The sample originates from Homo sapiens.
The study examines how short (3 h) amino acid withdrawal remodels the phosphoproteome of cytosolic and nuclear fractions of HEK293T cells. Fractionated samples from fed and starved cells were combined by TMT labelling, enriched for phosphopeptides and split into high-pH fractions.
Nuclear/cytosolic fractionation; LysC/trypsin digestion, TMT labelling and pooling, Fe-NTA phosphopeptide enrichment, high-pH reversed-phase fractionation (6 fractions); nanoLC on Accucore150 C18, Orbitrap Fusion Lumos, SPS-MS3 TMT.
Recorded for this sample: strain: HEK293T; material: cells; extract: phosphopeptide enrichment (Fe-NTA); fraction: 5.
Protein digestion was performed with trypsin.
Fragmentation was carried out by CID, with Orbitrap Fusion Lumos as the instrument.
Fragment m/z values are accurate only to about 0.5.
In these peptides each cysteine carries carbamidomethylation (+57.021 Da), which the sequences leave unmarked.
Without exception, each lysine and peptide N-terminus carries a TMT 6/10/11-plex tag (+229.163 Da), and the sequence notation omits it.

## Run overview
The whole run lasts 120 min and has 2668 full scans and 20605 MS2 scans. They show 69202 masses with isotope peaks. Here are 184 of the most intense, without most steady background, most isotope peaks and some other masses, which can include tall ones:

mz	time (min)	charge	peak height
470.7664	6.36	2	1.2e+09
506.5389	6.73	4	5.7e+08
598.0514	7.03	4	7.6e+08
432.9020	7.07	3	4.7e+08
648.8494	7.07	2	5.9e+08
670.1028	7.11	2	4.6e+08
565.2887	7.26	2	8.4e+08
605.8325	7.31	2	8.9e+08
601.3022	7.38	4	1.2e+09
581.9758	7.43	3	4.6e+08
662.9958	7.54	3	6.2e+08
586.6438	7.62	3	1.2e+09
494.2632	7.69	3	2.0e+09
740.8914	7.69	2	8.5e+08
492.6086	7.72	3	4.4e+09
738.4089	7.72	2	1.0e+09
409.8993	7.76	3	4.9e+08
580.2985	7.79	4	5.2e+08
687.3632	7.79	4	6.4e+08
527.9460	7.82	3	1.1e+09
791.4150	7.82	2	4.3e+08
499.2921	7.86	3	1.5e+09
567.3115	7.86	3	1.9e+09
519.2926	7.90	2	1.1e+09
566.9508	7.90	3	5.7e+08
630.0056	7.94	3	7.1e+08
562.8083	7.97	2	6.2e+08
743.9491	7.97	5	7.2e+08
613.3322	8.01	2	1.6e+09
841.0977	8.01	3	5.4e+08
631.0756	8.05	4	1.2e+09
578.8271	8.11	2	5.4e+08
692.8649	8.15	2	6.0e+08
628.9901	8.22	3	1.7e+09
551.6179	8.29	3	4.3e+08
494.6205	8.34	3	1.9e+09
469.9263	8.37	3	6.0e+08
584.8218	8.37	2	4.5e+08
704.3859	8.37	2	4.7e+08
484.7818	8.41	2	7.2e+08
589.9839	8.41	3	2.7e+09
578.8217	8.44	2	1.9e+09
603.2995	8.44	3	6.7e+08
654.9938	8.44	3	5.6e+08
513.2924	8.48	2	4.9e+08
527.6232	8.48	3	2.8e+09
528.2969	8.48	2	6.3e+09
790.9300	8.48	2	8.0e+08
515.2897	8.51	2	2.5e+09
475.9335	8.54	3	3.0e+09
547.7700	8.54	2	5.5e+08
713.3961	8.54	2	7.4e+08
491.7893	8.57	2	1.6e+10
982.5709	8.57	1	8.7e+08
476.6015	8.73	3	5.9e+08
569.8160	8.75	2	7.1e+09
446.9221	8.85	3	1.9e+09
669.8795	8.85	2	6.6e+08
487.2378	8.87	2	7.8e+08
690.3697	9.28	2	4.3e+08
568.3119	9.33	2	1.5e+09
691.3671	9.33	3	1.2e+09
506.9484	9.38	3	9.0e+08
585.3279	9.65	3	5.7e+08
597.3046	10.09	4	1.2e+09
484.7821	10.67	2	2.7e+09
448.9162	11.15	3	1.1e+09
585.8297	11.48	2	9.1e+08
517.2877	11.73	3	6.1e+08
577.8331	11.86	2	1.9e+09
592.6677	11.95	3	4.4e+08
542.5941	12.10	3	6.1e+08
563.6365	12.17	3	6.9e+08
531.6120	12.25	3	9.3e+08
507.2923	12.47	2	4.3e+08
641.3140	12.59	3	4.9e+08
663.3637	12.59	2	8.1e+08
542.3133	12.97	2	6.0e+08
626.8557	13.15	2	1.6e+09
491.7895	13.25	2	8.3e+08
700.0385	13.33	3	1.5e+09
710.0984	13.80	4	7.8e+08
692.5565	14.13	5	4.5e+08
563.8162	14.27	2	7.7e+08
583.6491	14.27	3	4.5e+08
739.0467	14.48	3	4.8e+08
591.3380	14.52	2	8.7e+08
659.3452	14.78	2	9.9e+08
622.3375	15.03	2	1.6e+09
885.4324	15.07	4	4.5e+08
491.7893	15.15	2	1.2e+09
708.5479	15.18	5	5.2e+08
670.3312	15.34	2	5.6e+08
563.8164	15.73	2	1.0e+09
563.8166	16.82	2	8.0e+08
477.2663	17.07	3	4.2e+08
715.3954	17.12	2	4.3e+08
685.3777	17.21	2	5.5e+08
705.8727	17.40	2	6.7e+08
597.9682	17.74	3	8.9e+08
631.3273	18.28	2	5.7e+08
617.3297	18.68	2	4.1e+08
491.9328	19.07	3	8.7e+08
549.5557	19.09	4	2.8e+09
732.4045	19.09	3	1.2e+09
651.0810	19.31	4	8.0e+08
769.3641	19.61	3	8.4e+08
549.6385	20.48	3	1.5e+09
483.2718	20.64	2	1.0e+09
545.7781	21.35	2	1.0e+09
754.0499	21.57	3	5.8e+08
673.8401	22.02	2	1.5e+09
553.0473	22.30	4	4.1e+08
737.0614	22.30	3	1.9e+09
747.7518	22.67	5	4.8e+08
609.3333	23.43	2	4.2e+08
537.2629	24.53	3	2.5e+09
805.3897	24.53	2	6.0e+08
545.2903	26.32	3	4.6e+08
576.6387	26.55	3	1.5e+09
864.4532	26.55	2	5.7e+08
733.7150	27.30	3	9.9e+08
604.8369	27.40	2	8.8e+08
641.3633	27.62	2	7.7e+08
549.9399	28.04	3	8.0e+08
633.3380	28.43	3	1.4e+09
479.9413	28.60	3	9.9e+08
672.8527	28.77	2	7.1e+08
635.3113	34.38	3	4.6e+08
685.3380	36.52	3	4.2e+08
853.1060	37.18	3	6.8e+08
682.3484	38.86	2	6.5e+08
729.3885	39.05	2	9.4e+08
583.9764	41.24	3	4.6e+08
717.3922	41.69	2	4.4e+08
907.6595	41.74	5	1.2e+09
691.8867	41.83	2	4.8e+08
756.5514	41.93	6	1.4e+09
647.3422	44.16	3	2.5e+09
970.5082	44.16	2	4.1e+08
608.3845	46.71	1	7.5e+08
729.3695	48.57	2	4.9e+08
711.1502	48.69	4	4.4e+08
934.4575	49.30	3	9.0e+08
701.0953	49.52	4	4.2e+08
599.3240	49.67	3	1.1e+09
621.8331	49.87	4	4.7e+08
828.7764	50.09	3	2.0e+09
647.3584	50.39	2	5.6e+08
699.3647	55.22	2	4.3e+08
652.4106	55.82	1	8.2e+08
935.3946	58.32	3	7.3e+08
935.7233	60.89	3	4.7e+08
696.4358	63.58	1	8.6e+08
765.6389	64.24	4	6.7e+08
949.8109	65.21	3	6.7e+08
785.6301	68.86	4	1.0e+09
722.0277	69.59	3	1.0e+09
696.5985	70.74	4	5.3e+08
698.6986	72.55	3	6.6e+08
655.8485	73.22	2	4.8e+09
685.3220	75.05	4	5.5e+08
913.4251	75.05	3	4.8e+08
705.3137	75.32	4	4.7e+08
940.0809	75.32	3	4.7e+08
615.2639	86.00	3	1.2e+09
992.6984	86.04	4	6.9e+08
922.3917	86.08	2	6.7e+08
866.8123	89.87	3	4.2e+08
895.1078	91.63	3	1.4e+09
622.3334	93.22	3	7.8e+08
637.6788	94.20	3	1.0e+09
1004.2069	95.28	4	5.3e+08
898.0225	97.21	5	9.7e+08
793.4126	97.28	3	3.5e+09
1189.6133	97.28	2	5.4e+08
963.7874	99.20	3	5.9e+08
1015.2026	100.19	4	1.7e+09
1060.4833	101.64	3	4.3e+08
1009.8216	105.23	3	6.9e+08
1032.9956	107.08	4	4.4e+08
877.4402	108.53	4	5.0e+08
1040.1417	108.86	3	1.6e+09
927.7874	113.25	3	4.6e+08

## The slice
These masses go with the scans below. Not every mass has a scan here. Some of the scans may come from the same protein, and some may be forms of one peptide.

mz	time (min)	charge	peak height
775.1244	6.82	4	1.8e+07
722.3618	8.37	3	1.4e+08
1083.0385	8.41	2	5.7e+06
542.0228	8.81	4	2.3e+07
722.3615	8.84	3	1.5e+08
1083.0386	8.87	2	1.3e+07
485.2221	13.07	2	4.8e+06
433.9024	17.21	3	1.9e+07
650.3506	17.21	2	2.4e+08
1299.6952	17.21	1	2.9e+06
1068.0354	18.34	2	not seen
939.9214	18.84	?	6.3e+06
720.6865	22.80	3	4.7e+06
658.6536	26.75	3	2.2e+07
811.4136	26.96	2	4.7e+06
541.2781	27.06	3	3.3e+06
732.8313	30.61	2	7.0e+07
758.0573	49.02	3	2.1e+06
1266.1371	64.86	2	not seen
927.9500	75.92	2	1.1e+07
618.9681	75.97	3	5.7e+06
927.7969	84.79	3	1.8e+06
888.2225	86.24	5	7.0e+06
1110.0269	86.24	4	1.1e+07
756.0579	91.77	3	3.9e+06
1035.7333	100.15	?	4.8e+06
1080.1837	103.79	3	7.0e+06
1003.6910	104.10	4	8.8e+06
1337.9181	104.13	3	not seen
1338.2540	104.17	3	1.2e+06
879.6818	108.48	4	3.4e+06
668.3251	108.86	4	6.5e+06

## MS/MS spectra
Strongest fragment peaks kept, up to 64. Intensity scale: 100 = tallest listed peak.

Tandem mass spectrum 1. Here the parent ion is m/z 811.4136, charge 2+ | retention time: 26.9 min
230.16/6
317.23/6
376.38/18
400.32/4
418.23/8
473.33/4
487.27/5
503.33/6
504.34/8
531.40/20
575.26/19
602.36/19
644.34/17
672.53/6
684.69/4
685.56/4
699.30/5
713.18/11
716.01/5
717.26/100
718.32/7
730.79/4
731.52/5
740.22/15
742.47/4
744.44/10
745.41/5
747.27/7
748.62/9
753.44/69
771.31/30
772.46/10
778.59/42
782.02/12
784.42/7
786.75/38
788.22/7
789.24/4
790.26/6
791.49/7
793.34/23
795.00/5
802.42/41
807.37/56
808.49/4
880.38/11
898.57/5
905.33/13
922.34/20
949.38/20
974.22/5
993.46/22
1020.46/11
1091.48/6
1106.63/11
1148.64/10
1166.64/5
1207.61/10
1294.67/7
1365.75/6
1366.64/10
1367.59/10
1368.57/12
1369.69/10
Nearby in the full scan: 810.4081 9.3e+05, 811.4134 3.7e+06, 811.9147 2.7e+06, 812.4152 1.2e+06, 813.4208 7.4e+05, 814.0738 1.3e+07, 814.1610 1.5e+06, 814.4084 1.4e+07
Leading candidate: STLADYS(+79.97)AQK [99%]
What each peak is:
y1	376.38
y2	504.34
y3	575.26
y4	742.47
y5	905.33
y7	1091.48
b1	317.23
b2	418.23
b3	531.40
b4	602.36
b5	717.26
b6	880.38
y2-NH3	487.27
y4-H3PO4	644.34
y5-H3PO4	807.37
y6-H3PO4	922.34
y7-H3PO4	993.46
y8-H3PO4	1106.63
y9-H3PO4	1207.61
b2-H2O	400.32
b5-H2O	699.30
b7-H3PO4	949.38
b9-H3PO4	1148.64
a3	503.33
y6 or b8-H3PO4	1020.46
precursor-H2O²⁺	802.42
b5+i	718.32
y5-H3PO4+i	808.49

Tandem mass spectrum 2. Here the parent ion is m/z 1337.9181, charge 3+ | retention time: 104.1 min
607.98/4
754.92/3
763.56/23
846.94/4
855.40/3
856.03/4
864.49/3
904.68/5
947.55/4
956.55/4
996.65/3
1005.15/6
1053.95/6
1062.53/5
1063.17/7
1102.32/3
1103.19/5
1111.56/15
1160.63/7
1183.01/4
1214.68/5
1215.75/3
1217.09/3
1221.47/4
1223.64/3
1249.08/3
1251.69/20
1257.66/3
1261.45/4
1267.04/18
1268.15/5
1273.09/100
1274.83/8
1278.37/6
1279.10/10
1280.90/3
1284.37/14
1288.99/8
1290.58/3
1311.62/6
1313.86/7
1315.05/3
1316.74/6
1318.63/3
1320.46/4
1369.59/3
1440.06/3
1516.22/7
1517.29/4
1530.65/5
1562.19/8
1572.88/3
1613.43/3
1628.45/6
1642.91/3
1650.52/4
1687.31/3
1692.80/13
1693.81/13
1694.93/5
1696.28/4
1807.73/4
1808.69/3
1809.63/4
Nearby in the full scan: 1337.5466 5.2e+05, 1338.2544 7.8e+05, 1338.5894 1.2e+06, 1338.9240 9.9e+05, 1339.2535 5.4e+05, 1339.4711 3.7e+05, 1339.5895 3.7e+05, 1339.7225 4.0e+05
Leading candidate: QQFHS(+79.97)KPVDS(+79.97)DSDDDPLEAFM(+15.99)AEVEDQAAR [55%]; else QQFHSKPVDS(+79.97)DS(+79.97)DDDPLEAFM(+15.99)AEVEDQAAR [30%]
The doubt is over which residue is modified.
What each peak is under the best match:
y15	1692.80
y15²⁺	846.94
y16	1807.73
y19²⁺	1063.17
y22²⁺	1261.45
y26-H3PO4²⁺	1572.88
b13-H3PO4²⁺	996.65
b19-H3PO4²⁺	1316.74
b15-H3PO4²⁺ or y20-H2O²⁺	1111.56
y15+i	1693.81
y16+i	1808.69

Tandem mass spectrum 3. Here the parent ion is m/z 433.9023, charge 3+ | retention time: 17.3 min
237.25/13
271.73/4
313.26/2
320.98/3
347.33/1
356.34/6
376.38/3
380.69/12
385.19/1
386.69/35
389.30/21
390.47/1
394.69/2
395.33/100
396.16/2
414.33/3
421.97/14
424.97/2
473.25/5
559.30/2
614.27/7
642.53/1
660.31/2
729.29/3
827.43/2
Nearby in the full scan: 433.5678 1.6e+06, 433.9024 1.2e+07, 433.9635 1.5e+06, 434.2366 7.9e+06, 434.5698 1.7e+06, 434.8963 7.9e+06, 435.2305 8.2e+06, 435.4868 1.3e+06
Leading candidate: LESTS(+79.97)PK [80%]; else IESTS(+79.97)PK [10%]
I/L variants: identical fragment masses.
What each peak is under the best match:
y1	376.38
y2	473.25
y2²⁺	237.25
b3	559.30
b4	660.31
b5	827.43
y3-H3PO4²⁺	271.73
b5-H3PO4	729.29

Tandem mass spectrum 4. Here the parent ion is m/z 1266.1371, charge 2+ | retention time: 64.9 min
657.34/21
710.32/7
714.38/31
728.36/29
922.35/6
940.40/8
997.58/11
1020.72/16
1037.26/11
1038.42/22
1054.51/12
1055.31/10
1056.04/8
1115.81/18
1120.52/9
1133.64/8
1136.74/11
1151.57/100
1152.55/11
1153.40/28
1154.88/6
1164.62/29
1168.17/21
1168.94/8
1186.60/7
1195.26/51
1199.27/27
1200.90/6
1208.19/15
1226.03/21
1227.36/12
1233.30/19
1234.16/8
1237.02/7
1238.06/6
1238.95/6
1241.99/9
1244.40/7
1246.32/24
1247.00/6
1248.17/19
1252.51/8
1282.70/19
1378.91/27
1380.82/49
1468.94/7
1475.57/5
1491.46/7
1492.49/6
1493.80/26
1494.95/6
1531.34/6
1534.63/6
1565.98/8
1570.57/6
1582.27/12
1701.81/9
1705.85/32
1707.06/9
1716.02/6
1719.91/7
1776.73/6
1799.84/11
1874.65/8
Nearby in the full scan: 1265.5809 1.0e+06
Leading candidate: ALSGTS(+79.97)PDDVQPGPSVGPPSK [75%]; else ALS(+79.97)GTSPDDVQPGPSVGPPSK [15%]; else ALSGT(+79.97)SPDDVQPGPSVGPPSK [5%]
The doubt is over which residue is modified.
What each peak is under the best match:
y4	657.34
y5	714.38
y8	997.58
y9	1054.51
y10	1151.57
y12	1378.91
y13	1493.80
y15	1705.85
b8	1038.42
b9	1153.40
b10	1252.51
b13	1534.63
y10-H2O	1133.64
b6-H3PO4	728.36
b8-H3PO4	940.40
b11-H3PO4	1282.70
b16-H3PO4	1719.91
b16-H2O	1799.84
b17-H3PO4	1776.73
y10+i	1152.55
y13+i	1494.95

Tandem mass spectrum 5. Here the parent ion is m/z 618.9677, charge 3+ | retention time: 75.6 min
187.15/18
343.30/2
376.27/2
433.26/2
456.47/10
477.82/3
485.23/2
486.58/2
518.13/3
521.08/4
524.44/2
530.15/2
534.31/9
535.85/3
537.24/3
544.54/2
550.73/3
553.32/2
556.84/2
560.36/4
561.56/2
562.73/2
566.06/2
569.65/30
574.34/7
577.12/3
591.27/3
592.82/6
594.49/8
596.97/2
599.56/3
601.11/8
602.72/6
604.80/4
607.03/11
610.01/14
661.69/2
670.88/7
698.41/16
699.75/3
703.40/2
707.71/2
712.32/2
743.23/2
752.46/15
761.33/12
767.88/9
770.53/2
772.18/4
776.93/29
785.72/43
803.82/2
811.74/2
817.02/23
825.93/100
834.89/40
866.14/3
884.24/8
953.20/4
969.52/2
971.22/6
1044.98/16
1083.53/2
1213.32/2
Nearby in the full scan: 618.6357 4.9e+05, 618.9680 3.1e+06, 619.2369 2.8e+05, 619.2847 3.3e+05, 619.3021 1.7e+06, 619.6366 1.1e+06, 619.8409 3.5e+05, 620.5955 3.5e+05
Leading candidate: LIIESPSNTSS(+79.97)TEPA [40%]; else LIIESPSNTSST(+79.97)EPA [20%]; else LIIESPSNTS(+79.97)STEPA [20%]; else LIIESPSNT(+79.97)SSTEPA [20%]
The doubt is over which residue is modified.
What each peak is under the best match:
y2	187.15
b1	343.30
b2	456.47
b3	569.65
b4	698.41
b5	785.72
b7	969.52
b9²⁺	592.82
b12²⁺	770.53
b13²⁺	834.89
b11-H3PO4²⁺	670.88
b12-H2O²⁺	761.33
b13-H2O²⁺	825.93

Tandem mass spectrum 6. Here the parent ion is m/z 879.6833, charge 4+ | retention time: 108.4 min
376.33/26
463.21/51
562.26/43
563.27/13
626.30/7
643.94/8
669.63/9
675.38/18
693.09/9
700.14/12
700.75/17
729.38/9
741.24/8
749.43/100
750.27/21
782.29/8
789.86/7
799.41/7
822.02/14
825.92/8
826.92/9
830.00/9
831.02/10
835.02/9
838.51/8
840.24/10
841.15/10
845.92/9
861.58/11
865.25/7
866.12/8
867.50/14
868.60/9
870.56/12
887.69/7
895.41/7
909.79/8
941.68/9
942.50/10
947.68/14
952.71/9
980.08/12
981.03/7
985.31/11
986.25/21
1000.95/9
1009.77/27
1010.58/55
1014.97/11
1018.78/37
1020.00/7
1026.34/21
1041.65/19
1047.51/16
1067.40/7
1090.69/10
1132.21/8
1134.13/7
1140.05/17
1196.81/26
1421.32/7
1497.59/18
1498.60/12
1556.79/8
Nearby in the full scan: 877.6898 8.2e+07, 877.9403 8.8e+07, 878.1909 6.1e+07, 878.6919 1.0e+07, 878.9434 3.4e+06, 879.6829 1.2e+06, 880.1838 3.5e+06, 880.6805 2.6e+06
Leading candidate: unassigned

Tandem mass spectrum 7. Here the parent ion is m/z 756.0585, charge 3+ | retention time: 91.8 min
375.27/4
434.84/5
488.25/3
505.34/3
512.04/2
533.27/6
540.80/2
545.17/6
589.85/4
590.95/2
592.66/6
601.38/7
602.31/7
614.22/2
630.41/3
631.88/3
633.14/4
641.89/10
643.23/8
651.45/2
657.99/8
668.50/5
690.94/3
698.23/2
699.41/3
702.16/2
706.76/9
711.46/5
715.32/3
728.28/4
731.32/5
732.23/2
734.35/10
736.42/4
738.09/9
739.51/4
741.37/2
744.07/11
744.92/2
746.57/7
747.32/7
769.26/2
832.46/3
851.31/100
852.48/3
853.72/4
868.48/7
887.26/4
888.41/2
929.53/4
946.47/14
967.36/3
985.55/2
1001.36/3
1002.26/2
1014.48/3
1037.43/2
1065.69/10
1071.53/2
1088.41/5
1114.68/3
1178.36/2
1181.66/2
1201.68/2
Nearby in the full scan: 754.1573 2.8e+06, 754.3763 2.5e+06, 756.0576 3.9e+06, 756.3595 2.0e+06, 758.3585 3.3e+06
Leading candidate: GVAENS(+79.97)VVISNGDINLSLR [99%]
What each peak is:
y3	375.27
y4	488.25
y6	715.32
y9	1001.36
y10	1088.41
y11	1201.68
y11²⁺	601.38
b8	1065.69
b16²⁺	946.47
b6-H3PO4	769.26
b7-H3PO4	868.48
y9+i	1002.26

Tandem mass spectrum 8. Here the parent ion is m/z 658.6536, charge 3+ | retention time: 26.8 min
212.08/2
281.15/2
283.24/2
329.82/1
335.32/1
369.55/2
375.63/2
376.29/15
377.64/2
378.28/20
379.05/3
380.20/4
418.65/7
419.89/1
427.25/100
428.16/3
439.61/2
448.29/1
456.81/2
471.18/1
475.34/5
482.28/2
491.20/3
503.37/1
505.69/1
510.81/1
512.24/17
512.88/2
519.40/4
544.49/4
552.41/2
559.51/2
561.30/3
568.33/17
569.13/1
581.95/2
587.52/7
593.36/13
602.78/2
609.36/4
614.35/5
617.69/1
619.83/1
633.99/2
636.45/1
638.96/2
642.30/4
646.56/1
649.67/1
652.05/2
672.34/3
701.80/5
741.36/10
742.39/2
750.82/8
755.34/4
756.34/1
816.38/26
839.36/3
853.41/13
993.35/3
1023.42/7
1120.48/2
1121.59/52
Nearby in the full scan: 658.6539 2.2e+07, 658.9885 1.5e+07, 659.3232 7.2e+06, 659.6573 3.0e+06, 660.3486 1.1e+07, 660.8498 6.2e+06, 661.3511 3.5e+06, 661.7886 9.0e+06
Leading candidate: LGASNS(+79.97)PGQPNS(+79.97)VK [95%]
What each peak is:
y1	376.29
y2	475.34
y3	642.30
y5	853.41
y5²⁺	427.25
y6²⁺	491.20
y8²⁺	568.33
y13²⁺	816.38
b5	672.34
b6	839.36
b8	993.35
b9	1121.59
y3-H3PO4	544.49
y5-H3PO4	755.34
y5-H3PO4²⁺	378.28
y8-H3PO4²⁺	519.40
y9-H3PO4²⁺	602.78
b9-H3PO4²⁺	512.24
b9-H2O²⁺	552.41
b10-H3PO4	1120.48
b6-H3PO4 or b12-H2O²⁺	741.36

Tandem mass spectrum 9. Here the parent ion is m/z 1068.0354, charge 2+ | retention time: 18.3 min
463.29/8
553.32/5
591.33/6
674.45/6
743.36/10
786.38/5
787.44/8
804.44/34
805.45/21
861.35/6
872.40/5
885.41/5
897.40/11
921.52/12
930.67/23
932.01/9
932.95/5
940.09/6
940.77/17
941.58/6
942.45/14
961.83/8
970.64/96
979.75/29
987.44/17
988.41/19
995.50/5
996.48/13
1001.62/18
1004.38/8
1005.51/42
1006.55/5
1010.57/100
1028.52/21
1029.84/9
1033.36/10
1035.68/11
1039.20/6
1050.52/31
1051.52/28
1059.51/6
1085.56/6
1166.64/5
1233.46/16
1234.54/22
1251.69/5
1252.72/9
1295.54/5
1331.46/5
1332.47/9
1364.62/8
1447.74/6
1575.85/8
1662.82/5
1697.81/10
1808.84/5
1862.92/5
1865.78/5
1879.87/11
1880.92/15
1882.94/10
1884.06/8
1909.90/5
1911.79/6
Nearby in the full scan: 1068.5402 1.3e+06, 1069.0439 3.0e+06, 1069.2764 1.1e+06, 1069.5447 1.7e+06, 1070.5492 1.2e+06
Leading candidate: SKS(+79.97)EDMDNVQSK [75%]; else S(+79.97)KSEDMDNVQSK [20%]
The doubt is over which residue is modified.
What each peak is under the best match:
y2	463.29
y3	591.33
y5	804.44
y7	1050.52
b2	674.45
b4	970.64
b5	1085.56
b7	1331.46
y5-H2O	786.38
y5-NH3	787.44
y7-NH3	1033.36
b3-H3PO4	743.36
b4-H3PO4	872.40
b5-H3PO4	987.44
b7-H3PO4	1233.46
a4	942.45
y5+i	805.45

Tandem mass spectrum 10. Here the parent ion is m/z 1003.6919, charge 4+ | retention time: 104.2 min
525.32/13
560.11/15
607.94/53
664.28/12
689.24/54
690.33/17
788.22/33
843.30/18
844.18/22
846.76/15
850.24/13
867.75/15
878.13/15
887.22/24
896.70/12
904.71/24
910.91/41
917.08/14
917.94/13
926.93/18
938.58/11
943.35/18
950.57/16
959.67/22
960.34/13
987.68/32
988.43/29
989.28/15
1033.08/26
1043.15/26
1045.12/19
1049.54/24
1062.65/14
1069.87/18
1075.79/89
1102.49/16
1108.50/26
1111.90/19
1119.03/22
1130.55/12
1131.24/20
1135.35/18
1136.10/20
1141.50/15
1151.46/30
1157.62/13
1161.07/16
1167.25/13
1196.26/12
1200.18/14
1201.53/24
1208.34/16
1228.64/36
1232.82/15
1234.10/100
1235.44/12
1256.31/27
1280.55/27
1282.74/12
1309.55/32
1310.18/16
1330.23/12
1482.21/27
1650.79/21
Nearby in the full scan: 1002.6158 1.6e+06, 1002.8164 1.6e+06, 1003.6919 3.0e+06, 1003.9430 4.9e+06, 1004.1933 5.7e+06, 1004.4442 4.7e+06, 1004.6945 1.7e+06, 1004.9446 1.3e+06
Leading candidate: QQFHSKPVDS(+79.97)DS(+79.97)DDDPLEAFM(+15.99)AEVEDQAAR [70%]; else QQFHS(+79.97)KPVDS(+79.97)DSDDDPLEAFM(+15.99)AEVEDQAAR [15%]; else QQFHS(+79.97)KPVDSDS(+79.97)DDDPLEAFM(+15.99)AEVEDQAAR [10%]
The doubt is over which residue is modified.
What each peak is under the best match:
y5	560.11
y6	689.24
y7	788.22
y9	988.43
y10	1135.35
b6²⁺	607.94
b12²⁺	987.68
b17³⁺	844.18
b18²⁺	1330.23
b18³⁺	887.22
b19³⁺	910.91
y15²⁺ or b10²⁺	846.76
b28³⁺ or b17-H2O²⁺	1256.31
y6+i	690.33
y9+i	989.28

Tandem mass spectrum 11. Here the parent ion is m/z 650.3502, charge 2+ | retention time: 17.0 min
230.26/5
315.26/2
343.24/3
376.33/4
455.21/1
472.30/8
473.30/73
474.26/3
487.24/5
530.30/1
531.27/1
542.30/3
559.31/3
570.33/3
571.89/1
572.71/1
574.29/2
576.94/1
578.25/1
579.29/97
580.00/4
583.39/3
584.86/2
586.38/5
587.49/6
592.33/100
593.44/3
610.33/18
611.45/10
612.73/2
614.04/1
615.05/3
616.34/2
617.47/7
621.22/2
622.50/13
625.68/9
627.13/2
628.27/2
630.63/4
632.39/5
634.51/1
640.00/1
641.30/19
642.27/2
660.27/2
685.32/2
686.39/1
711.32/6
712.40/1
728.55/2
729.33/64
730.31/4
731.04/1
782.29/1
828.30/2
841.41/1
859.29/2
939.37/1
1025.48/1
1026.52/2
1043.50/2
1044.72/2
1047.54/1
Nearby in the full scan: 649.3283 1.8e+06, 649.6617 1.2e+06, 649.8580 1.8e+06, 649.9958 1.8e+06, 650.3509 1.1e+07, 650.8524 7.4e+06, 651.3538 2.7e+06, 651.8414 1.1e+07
Leading candidate: LESTS(+79.97)PK [99%]
What each peak is:
y1	376.33
y2	473.30
b1	343.24
b2	472.30
b3	559.31
b4	660.27
y3-H3PO4	542.30
y3-H2O	622.50
y6-H3PO4	859.29
b5-H3PO4	729.33
a4	632.39
precursor-H2O²⁺	641.30
y2+i	474.26

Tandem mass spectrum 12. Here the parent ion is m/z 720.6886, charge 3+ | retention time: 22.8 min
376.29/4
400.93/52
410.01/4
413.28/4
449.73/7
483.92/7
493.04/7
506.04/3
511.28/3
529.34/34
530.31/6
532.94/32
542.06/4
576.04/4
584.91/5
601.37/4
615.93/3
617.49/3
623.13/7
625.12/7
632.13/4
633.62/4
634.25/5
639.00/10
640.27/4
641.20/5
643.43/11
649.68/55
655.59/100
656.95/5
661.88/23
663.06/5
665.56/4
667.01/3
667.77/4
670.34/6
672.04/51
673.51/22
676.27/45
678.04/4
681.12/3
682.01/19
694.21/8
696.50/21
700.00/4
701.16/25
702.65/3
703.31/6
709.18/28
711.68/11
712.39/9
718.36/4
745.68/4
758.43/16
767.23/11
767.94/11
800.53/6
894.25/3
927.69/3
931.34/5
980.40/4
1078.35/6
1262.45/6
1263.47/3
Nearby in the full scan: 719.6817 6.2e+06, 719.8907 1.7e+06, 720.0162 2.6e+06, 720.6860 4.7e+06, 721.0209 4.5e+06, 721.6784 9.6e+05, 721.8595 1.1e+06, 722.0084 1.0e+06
Leading candidate: SGKS(+79.97)PSPSPTS(+79.97)PGSLR [70%]; else S(+79.97)GKSPSPSPTS(+79.97)PGSLR [5%]
The doubt is over which residue is modified.
What each peak is under the best match:
y5	529.34
y6	696.50
y10	1078.35
y12	1262.45
y5-H2O	511.28
b4-H3PO4	800.53
b4-H3PO4²⁺	400.93
b6-H3PO4²⁺	493.04
b8-H3PO4²⁺	584.91
b9-H2O²⁺	673.51
b11-H3PO4²⁺	767.23
y5+i	530.31
y12+i	1263.47

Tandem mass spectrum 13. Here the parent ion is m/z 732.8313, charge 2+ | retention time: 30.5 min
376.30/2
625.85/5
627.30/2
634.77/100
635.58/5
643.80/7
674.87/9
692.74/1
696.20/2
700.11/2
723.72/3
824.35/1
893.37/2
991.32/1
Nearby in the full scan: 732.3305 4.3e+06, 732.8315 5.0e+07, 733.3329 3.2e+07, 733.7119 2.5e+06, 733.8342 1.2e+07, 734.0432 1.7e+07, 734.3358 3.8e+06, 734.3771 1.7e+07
Leading candidate: FSYS(+79.97)QS(+79.97)K [80%]; else FS(+79.97)YSQS(+79.97)K [10%]
The doubt is over which residue is modified.
What each peak is under the best match:
y1	376.30
b3	627.30
b4-H3PO4	696.20
b5-H3PO4	824.35
b6-H3PO4	991.32
precursor-H2O²⁺	723.72

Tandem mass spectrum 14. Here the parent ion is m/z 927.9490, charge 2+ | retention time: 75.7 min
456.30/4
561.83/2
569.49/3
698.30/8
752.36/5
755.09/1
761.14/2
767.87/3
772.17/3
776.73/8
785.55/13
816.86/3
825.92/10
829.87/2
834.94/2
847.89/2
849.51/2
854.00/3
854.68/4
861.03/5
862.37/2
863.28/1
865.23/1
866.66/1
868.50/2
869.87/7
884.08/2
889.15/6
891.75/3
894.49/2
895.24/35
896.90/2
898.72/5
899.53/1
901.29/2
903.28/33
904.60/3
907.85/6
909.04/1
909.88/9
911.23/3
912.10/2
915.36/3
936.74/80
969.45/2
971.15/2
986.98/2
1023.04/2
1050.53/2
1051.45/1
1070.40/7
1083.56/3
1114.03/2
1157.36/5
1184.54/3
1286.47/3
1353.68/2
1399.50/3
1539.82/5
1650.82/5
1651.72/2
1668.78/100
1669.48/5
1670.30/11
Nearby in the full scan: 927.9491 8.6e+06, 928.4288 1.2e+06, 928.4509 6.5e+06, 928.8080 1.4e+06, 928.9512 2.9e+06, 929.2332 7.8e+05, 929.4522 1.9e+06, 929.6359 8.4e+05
Leading candidate: LIIESPSNTS(+79.97)STEPA [40%]; else LIIESPSNTSS(+79.97)TEPA [35%]; else LIIESPSNTSST(+79.97)EPA [15%]
The doubt is over which residue is modified.
What each peak is under the best match:
y7	772.17
y10	1070.40
y11	1157.36
y12	1286.47
y13	1399.50
b2	456.30
b3	569.49
b4	698.30
b5	785.55
b7	969.45
b8	1083.56
b9	1184.54
b12	1539.82
b13	1668.78
b13-H2O	1650.82
a6	854.68

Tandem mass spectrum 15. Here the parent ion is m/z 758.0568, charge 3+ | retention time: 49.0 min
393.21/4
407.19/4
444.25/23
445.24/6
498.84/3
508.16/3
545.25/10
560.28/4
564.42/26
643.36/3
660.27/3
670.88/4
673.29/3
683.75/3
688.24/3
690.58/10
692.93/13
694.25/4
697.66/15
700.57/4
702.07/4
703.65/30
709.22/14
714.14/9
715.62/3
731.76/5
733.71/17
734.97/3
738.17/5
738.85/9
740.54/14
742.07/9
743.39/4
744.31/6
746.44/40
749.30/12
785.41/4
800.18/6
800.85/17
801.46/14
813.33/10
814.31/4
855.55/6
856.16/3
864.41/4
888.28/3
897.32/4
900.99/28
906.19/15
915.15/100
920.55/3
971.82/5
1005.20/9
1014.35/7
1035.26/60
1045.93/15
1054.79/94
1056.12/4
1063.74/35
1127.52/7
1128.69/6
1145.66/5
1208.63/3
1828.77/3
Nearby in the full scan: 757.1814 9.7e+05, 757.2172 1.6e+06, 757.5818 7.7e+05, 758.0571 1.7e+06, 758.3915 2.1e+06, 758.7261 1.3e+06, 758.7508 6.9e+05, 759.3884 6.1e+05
Leading candidate: VQGEAVSNIQENTQTPTVQ [90%]
What each peak is:
y4	444.25
y5	545.25
y6	673.29
y8	888.28
y10	1145.66
b4	643.36
b5	714.14
b6	813.33
b9²⁺	564.42
b11²⁺	692.93
b13²⁺	800.85
b14²⁺	864.41
b15	1828.77
b15²⁺	915.15
b18²⁺	1063.74
b14-H2O²⁺	855.55
b15-H2O²⁺	906.19
b17-H2O²⁺	1005.20
b18-H2O²⁺	1054.79
a6	785.41
y4+i	445.24
b6+i	814.31

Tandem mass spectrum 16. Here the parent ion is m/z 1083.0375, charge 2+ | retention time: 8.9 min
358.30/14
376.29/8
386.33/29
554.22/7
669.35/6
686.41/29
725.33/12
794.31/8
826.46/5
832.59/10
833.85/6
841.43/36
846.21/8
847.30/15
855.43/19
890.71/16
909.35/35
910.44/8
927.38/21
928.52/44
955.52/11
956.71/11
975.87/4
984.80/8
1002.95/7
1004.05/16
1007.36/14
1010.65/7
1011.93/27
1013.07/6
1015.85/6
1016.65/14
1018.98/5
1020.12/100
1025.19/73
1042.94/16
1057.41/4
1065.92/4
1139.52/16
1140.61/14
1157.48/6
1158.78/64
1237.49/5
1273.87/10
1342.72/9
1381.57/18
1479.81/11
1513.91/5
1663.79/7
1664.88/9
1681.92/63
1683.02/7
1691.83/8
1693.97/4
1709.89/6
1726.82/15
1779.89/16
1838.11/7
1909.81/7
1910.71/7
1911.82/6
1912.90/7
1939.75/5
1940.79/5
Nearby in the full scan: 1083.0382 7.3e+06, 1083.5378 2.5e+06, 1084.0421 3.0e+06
Leading candidate: GVPAGNS(+79.97)DTEGGQPGRK [95%]
What each peak is:
y1	376.29
y4	686.41
y7	928.52
y8	1057.41
y9	1158.78
y10	1273.87
y15	1779.89
y15²⁺	890.71
b2	386.33
b4	554.22
b6	725.33
b8	1007.36
b10	1237.49
b13	1479.81
y4-NH3	669.35
y11-H3PO4	1342.72
y13-H3PO4	1513.91
y15-H3PO4	1681.92
y15-H3PO4²⁺	841.43
b7-H3PO4	794.31
b8-H3PO4	909.35
b9-H3PO4	1010.65
b10-H3PO4	1139.52
b13-H3PO4	1381.57
b16-H3PO4	1691.83
a2 or y1-H2O	358.30
b8-H3PO4+i	910.44
b10-H3PO4+i	1140.61
y15-H3PO4+i	1683.02

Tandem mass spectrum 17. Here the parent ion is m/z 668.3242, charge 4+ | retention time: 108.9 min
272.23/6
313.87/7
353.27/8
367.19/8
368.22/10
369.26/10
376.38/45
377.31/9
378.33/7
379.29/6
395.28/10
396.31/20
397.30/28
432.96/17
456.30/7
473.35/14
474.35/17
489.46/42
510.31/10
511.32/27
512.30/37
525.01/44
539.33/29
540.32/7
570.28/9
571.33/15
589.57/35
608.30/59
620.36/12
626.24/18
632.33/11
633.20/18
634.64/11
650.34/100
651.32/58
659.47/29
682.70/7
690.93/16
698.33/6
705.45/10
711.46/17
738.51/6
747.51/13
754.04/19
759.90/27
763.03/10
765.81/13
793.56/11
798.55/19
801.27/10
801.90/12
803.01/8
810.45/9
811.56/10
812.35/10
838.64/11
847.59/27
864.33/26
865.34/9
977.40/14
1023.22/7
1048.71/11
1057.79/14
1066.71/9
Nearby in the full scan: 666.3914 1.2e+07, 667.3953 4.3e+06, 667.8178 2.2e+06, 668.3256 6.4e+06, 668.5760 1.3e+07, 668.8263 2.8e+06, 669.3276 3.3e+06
Leading candidate: TAFDEAIAELDTLS(+79.97)EESYK [80%]; else TAFDEAIAELDTLSEES(+79.97)YK [10%]
The doubt is over which residue is modified.
What each peak is under the best match:
y1	376.38
y2	539.33
y3	626.24
y3²⁺	313.87
y9²⁺	690.93
y10²⁺	747.51
y12²⁺	847.59
b6	864.33
b7	977.40
b7²⁺	489.46
b8	1048.71
b8²⁺	525.01
b9²⁺	589.57
b12²⁺	754.04
b13²⁺	810.45
b16²⁺	1023.22
y3-H2O	608.30
y10-H3PO4²⁺	698.33
y11-H3PO4²⁺	763.03
y12-H3PO4²⁺	798.55
b17²⁺ or y7-H3PO4	1066.71
y1+i	377.31
y2+i	540.32
b6+i	865.34

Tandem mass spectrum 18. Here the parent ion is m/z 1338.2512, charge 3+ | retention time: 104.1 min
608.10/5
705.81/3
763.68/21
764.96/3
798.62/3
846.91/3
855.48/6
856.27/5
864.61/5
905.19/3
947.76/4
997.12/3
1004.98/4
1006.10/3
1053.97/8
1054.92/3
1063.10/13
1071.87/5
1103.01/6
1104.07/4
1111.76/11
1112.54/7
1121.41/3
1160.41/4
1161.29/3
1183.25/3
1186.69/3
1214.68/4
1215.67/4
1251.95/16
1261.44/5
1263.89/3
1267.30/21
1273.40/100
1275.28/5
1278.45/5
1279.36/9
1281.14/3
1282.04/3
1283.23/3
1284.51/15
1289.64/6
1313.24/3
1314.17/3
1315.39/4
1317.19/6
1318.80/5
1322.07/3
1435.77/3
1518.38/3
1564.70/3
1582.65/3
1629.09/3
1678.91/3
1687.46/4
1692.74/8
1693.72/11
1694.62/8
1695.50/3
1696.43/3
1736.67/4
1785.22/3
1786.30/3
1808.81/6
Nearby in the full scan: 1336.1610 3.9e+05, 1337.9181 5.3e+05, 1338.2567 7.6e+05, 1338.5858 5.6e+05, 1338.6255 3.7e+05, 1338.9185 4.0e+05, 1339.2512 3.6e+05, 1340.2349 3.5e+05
Leading candidate: QQFHSKPVDS(+79.97)DS(+79.97)DDDPLEAFM(+15.99)AEVEDQAAR with an M+1 precursor [50%]; else QQFHS(+79.97)KPVDS(+79.97)DSDDDPLEAFM(+15.99)AEVEDQAAR with an M+1 precursor [25%]
The doubt is over which residue is modified.
What each peak is under the best match:
b6	1214.68
b9²⁺	763.68
b11-H3PO4²⁺	855.48
b18-H3PO4²⁺	1281.14
b15-H3PO4²⁺ or y20-H3PO4²⁺	1111.76
y15 or b10	1692.74
b6+i	1215.67

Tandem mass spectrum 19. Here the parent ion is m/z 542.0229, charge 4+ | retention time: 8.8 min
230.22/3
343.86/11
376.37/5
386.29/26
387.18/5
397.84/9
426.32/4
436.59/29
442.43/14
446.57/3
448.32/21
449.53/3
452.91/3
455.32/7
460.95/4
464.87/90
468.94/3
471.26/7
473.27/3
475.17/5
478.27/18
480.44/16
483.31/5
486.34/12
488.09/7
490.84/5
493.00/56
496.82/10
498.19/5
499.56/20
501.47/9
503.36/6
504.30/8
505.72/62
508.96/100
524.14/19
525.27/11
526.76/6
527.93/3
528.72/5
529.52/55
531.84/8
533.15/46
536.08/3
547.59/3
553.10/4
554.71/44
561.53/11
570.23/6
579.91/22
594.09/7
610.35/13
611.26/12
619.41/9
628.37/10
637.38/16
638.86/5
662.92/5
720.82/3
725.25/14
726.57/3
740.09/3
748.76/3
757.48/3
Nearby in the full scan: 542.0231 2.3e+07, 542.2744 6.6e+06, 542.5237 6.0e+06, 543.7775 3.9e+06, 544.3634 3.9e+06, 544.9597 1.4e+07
The same neutral mass as scan 16, in a different charge state and at about the same time. The peaks in common include that scan's b2, b6 and y1.
Leading candidate: GVPAGNS(+79.97)DTEGGQPGRK [99%]
What each peak is:
y1	376.37
y4²⁺	343.86
y7²⁺	464.87
y8²⁺	529.52
y9²⁺	579.91
y10²⁺	637.38
y11²⁺	720.82
b2	386.29
b3	483.31
b6	725.25
b8²⁺	504.30
b9²⁺	554.71
b10²⁺	619.41
y13-H3PO4²⁺	757.48
b9-H3PO4²⁺	505.72
b10-H2O²⁺	610.35
b2+i	387.18

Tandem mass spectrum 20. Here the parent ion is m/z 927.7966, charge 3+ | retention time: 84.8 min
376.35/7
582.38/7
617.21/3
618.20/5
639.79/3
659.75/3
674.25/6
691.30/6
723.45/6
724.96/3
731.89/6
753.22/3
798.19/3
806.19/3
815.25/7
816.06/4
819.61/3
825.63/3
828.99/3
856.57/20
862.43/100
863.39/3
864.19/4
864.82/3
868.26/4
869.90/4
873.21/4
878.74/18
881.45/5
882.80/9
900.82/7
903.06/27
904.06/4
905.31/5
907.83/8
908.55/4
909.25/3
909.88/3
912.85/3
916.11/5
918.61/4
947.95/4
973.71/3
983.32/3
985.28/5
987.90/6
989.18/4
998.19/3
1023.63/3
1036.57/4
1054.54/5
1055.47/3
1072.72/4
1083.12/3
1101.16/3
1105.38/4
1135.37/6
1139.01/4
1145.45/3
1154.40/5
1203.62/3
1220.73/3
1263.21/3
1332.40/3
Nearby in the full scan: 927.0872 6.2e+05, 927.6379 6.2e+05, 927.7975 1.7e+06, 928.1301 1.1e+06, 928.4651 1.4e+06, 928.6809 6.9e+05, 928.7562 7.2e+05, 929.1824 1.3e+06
Leading candidate: not identified

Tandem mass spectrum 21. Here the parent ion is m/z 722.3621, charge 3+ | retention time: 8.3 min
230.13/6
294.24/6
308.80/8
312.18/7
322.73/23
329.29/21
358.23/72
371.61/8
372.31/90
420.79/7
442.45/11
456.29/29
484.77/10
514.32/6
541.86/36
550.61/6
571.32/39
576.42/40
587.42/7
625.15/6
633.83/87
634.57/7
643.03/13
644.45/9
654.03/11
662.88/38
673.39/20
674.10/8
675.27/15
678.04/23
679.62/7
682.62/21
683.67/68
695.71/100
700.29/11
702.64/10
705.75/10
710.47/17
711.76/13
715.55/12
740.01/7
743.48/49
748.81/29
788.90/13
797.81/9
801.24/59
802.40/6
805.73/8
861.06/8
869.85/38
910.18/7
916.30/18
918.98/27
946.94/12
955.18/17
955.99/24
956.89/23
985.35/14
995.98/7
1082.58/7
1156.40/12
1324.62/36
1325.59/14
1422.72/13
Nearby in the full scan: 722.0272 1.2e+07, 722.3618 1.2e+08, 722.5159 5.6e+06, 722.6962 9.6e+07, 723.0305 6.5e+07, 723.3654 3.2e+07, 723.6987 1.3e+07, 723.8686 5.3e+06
Leading candidate: KGVPAGNS(+79.97)DTEGGQPGR [99%]
What each peak is:
y3	329.29
y5	514.32
y6	571.32
y7	700.29
y8	801.24
y9	916.30
y14	1422.72
y14²⁺	711.76
b1	587.42
b1²⁺	294.24
b2	644.45
b2²⁺	322.73
b3	743.48
b3²⁺	372.31
b4²⁺	420.79
b5²⁺	456.29
b6²⁺	484.77
b7	1082.58
b8²⁺	625.15
b11²⁺	797.81
b16²⁺	995.98
y3-NH3	312.18
y10-H3PO4	985.35
y11-H3PO4²⁺	550.61
y12-H3PO4	1156.40
b8-H3PO4²⁺	576.42
b9-H3PO4²⁺	633.83
b9-H2O²⁺	674.10
b11-H3PO4²⁺	748.81
b11-H2O²⁺	788.90
b14-H3PO4²⁺	869.85
b14-H2O²⁺	910.18
b16-H3PO4²⁺	946.94
a3	715.55
b7²⁺ or y10²⁺	541.86
y14-H3PO4²⁺ or y13²⁺	662.88
b14²⁺ or b15-H3PO4²⁺	918.98
y8+i	802.40

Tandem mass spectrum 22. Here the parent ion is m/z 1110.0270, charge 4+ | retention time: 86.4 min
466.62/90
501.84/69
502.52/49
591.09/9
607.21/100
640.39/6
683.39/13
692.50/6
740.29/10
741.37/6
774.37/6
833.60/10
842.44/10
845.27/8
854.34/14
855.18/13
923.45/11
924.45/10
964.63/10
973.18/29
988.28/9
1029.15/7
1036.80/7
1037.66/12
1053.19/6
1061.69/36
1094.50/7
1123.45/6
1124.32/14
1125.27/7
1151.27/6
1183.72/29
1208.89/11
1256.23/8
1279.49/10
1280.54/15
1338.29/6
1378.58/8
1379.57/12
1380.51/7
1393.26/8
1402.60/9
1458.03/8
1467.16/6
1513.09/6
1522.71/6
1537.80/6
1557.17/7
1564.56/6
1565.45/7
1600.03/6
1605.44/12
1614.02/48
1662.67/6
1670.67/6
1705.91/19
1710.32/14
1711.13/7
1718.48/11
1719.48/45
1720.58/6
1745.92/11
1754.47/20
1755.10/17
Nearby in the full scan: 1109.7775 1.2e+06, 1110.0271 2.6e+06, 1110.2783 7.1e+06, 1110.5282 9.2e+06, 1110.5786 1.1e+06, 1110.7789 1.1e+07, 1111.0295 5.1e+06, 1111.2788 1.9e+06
Leading candidate: YM(+15.99)AENPTAGVVQEEEEDNLEYDS(+79.97)DGNPIAPTKK [90%]
What each peak is:
y4²⁺	466.62
y5²⁺	501.84
y7²⁺	607.21
y9²⁺	692.50
y11²⁺	833.60
b4	740.29
b5	854.34
b8	1123.45
b10	1279.49
b11	1378.58
b28²⁺	1718.48
y14-H3PO4²⁺	988.28
a6 or y13-H3PO4²⁺	923.45
b4+i	741.37

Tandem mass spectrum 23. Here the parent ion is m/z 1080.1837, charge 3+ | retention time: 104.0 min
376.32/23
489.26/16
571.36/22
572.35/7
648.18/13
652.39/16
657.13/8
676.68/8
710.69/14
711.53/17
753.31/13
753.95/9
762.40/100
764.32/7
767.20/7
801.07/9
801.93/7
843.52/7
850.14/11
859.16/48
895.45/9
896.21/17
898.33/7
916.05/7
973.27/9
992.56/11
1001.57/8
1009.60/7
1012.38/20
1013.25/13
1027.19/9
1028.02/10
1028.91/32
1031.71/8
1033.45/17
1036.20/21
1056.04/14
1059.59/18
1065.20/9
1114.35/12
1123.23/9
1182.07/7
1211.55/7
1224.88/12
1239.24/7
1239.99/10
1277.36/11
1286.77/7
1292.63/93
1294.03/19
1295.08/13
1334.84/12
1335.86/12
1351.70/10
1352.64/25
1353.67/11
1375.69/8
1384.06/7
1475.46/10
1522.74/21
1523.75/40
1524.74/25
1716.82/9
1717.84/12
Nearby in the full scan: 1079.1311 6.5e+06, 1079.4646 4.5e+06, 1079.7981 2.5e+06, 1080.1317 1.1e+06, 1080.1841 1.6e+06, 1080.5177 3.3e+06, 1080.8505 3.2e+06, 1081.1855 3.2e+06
Leading candidate: LLN(+0.98)GNHENGDLDPT(+79.97)SPLENMDYIK [80%]; else LLNGNHEN(+0.98)GDLDPT(+79.97)SPLENMDYIK [10%]
What each peak is under the best match:
y1	376.32
y2	489.26
y3	652.39
y6	1012.38
y9	1351.70
y12	1716.82
y12²⁺	859.16
y14²⁺	973.27
y21²⁺	1334.84
b3	571.36
b12	1522.74
b18²⁺	1114.35
b21²⁺	1294.03
b22²⁺	1375.69
y12-H2O²⁺	850.14
b15-H3PO4²⁺	895.45
b18-H3PO4²⁺	1065.20
b3+i	572.35
y6+i	1013.25
y12+i	1717.84

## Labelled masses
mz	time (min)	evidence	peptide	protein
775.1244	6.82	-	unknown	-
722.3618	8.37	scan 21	KGVPAGNS(+79.97)DTEGGQPGR	ACIN1
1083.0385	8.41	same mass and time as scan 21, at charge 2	KGVPAGNS(+79.97)DTEGGQPGR	ACIN1
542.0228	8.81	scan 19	GVPAGNS(+79.97)DTEGGQPGRK	ACIN1
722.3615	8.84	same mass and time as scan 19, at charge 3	GVPAGNS(+79.97)DTEGGQPGRK	ACIN1
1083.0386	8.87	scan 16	GVPAGNS(+79.97)DTEGGQPGRK	ACIN1
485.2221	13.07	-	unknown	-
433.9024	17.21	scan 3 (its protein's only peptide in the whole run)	LESTS(+79.97)PK (I or L uncertain)	MLLT1 (or a close relative) (rests on one peptide)
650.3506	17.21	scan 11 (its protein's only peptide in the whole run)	LESTS(+79.97)PK	MLLT1 (or a close relative) (rests on one peptide)
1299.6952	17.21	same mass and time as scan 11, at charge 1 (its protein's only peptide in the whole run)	LESTS(+79.97)PK	MLLT1 (or a close relative) (rests on one peptide)
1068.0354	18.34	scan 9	SKS(+79.97)EDMDNVQSK (site uncertain)	ATF7IP
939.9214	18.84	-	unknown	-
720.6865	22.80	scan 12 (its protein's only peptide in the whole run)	SGKS(+79.97)PSPSPTS(+79.97)PGSLR (uncertain)	DCLK1, if the peptide is right (rests on one peptide)
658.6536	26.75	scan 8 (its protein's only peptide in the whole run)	LGASNS(+79.97)PGQPNS(+79.97)VK	RBM25 (rests on one peptide)
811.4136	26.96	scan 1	STLADYS(+79.97)AQK	ACIN1
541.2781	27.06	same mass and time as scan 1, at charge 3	STLADYS(+79.97)AQK	ACIN1
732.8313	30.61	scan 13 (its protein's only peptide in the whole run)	FSYS(+79.97)QS(+79.97)K (site uncertain)	SRSF12 (rests on one peptide)
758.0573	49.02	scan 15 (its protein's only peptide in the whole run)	VQGEAVSNIQENTQTPTVQ	NACA (or a close relative) (rests on one peptide)
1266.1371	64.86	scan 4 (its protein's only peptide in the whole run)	ALSGTS(+79.97)PDDVQPGPSVGPPSK (site uncertain)	NOSIP (rests on one peptide)
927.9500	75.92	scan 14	LIIESPSNTS(+79.97)STEPA (site uncertain)	COIL
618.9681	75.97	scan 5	LIIESPSNTSS(+79.97)TEPA (site uncertain)	COIL
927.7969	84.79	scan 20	unknown	-
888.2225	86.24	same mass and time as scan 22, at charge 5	YM(+15.99)AENPTAGVVQEEEEDNLEYDS(+79.97)DGNPIAPTKK	DDX42
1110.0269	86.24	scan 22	YM(+15.99)AENPTAGVVQEEEEDNLEYDS(+79.97)DGNPIAPTKK	DDX42
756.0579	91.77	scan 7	GVAENS(+79.97)VVISNGDINLSLR	COIL
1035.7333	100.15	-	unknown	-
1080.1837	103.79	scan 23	LLN(+0.98)GNHENGDLDPT(+79.97)SPLENMDYIK (uncertain)	ATF7IP
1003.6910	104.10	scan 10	QQFHSKPVDS(+79.97)DS(+79.97)DDDPLEAFM(+15.99)AEVEDQAAR (site uncertain)	DDX42
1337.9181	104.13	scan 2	QQFHS(+79.97)KPVDS(+79.97)DSDDDPLEAFM(+15.99)AEVEDQAAR (site uncertain)	DDX42
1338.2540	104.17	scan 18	QQFHSKPVDS(+79.97)DS(+79.97)DDDPLEAFM(+15.99)AEVEDQAAR with an M+1 precursor (uncertain)	DDX42, if the peptide is right
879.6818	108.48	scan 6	unknown	-
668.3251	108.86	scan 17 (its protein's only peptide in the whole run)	TAFDEAIAELDTLS(+79.97)EESYK (site uncertain)	YWHAZ (rests on one peptide)

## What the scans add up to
- Scans 1, 16, 19 and 21: 3 peptides of Apoptotic chromatin condensation inducer in the nucleus (ACIN1, Q9UKV3). These scans cover residues 507-516 and 831-848 of its 1341 residues.
- Scans 2, 10 and 22: 2 peptides of ATP-dependent RNA helicase DDX42 (DDX42, Q86XP3). These scans cover residues 100-129 and 163-195 of its 938 residues. Scan 18 may belong here too.
- Scans 5, 7 and 14: 2 peptides of Coilin (COIL, P38432). These scans cover residues 89-107 and 562-576 of its 576 residues.
- Scans 9 and 23: 2 peptides of Activating transcription factor 7-interacting protein 1 (ATF7IP, Q6VMQ6). These scans cover residues 43-66 and 557-568 of its 1270 residues.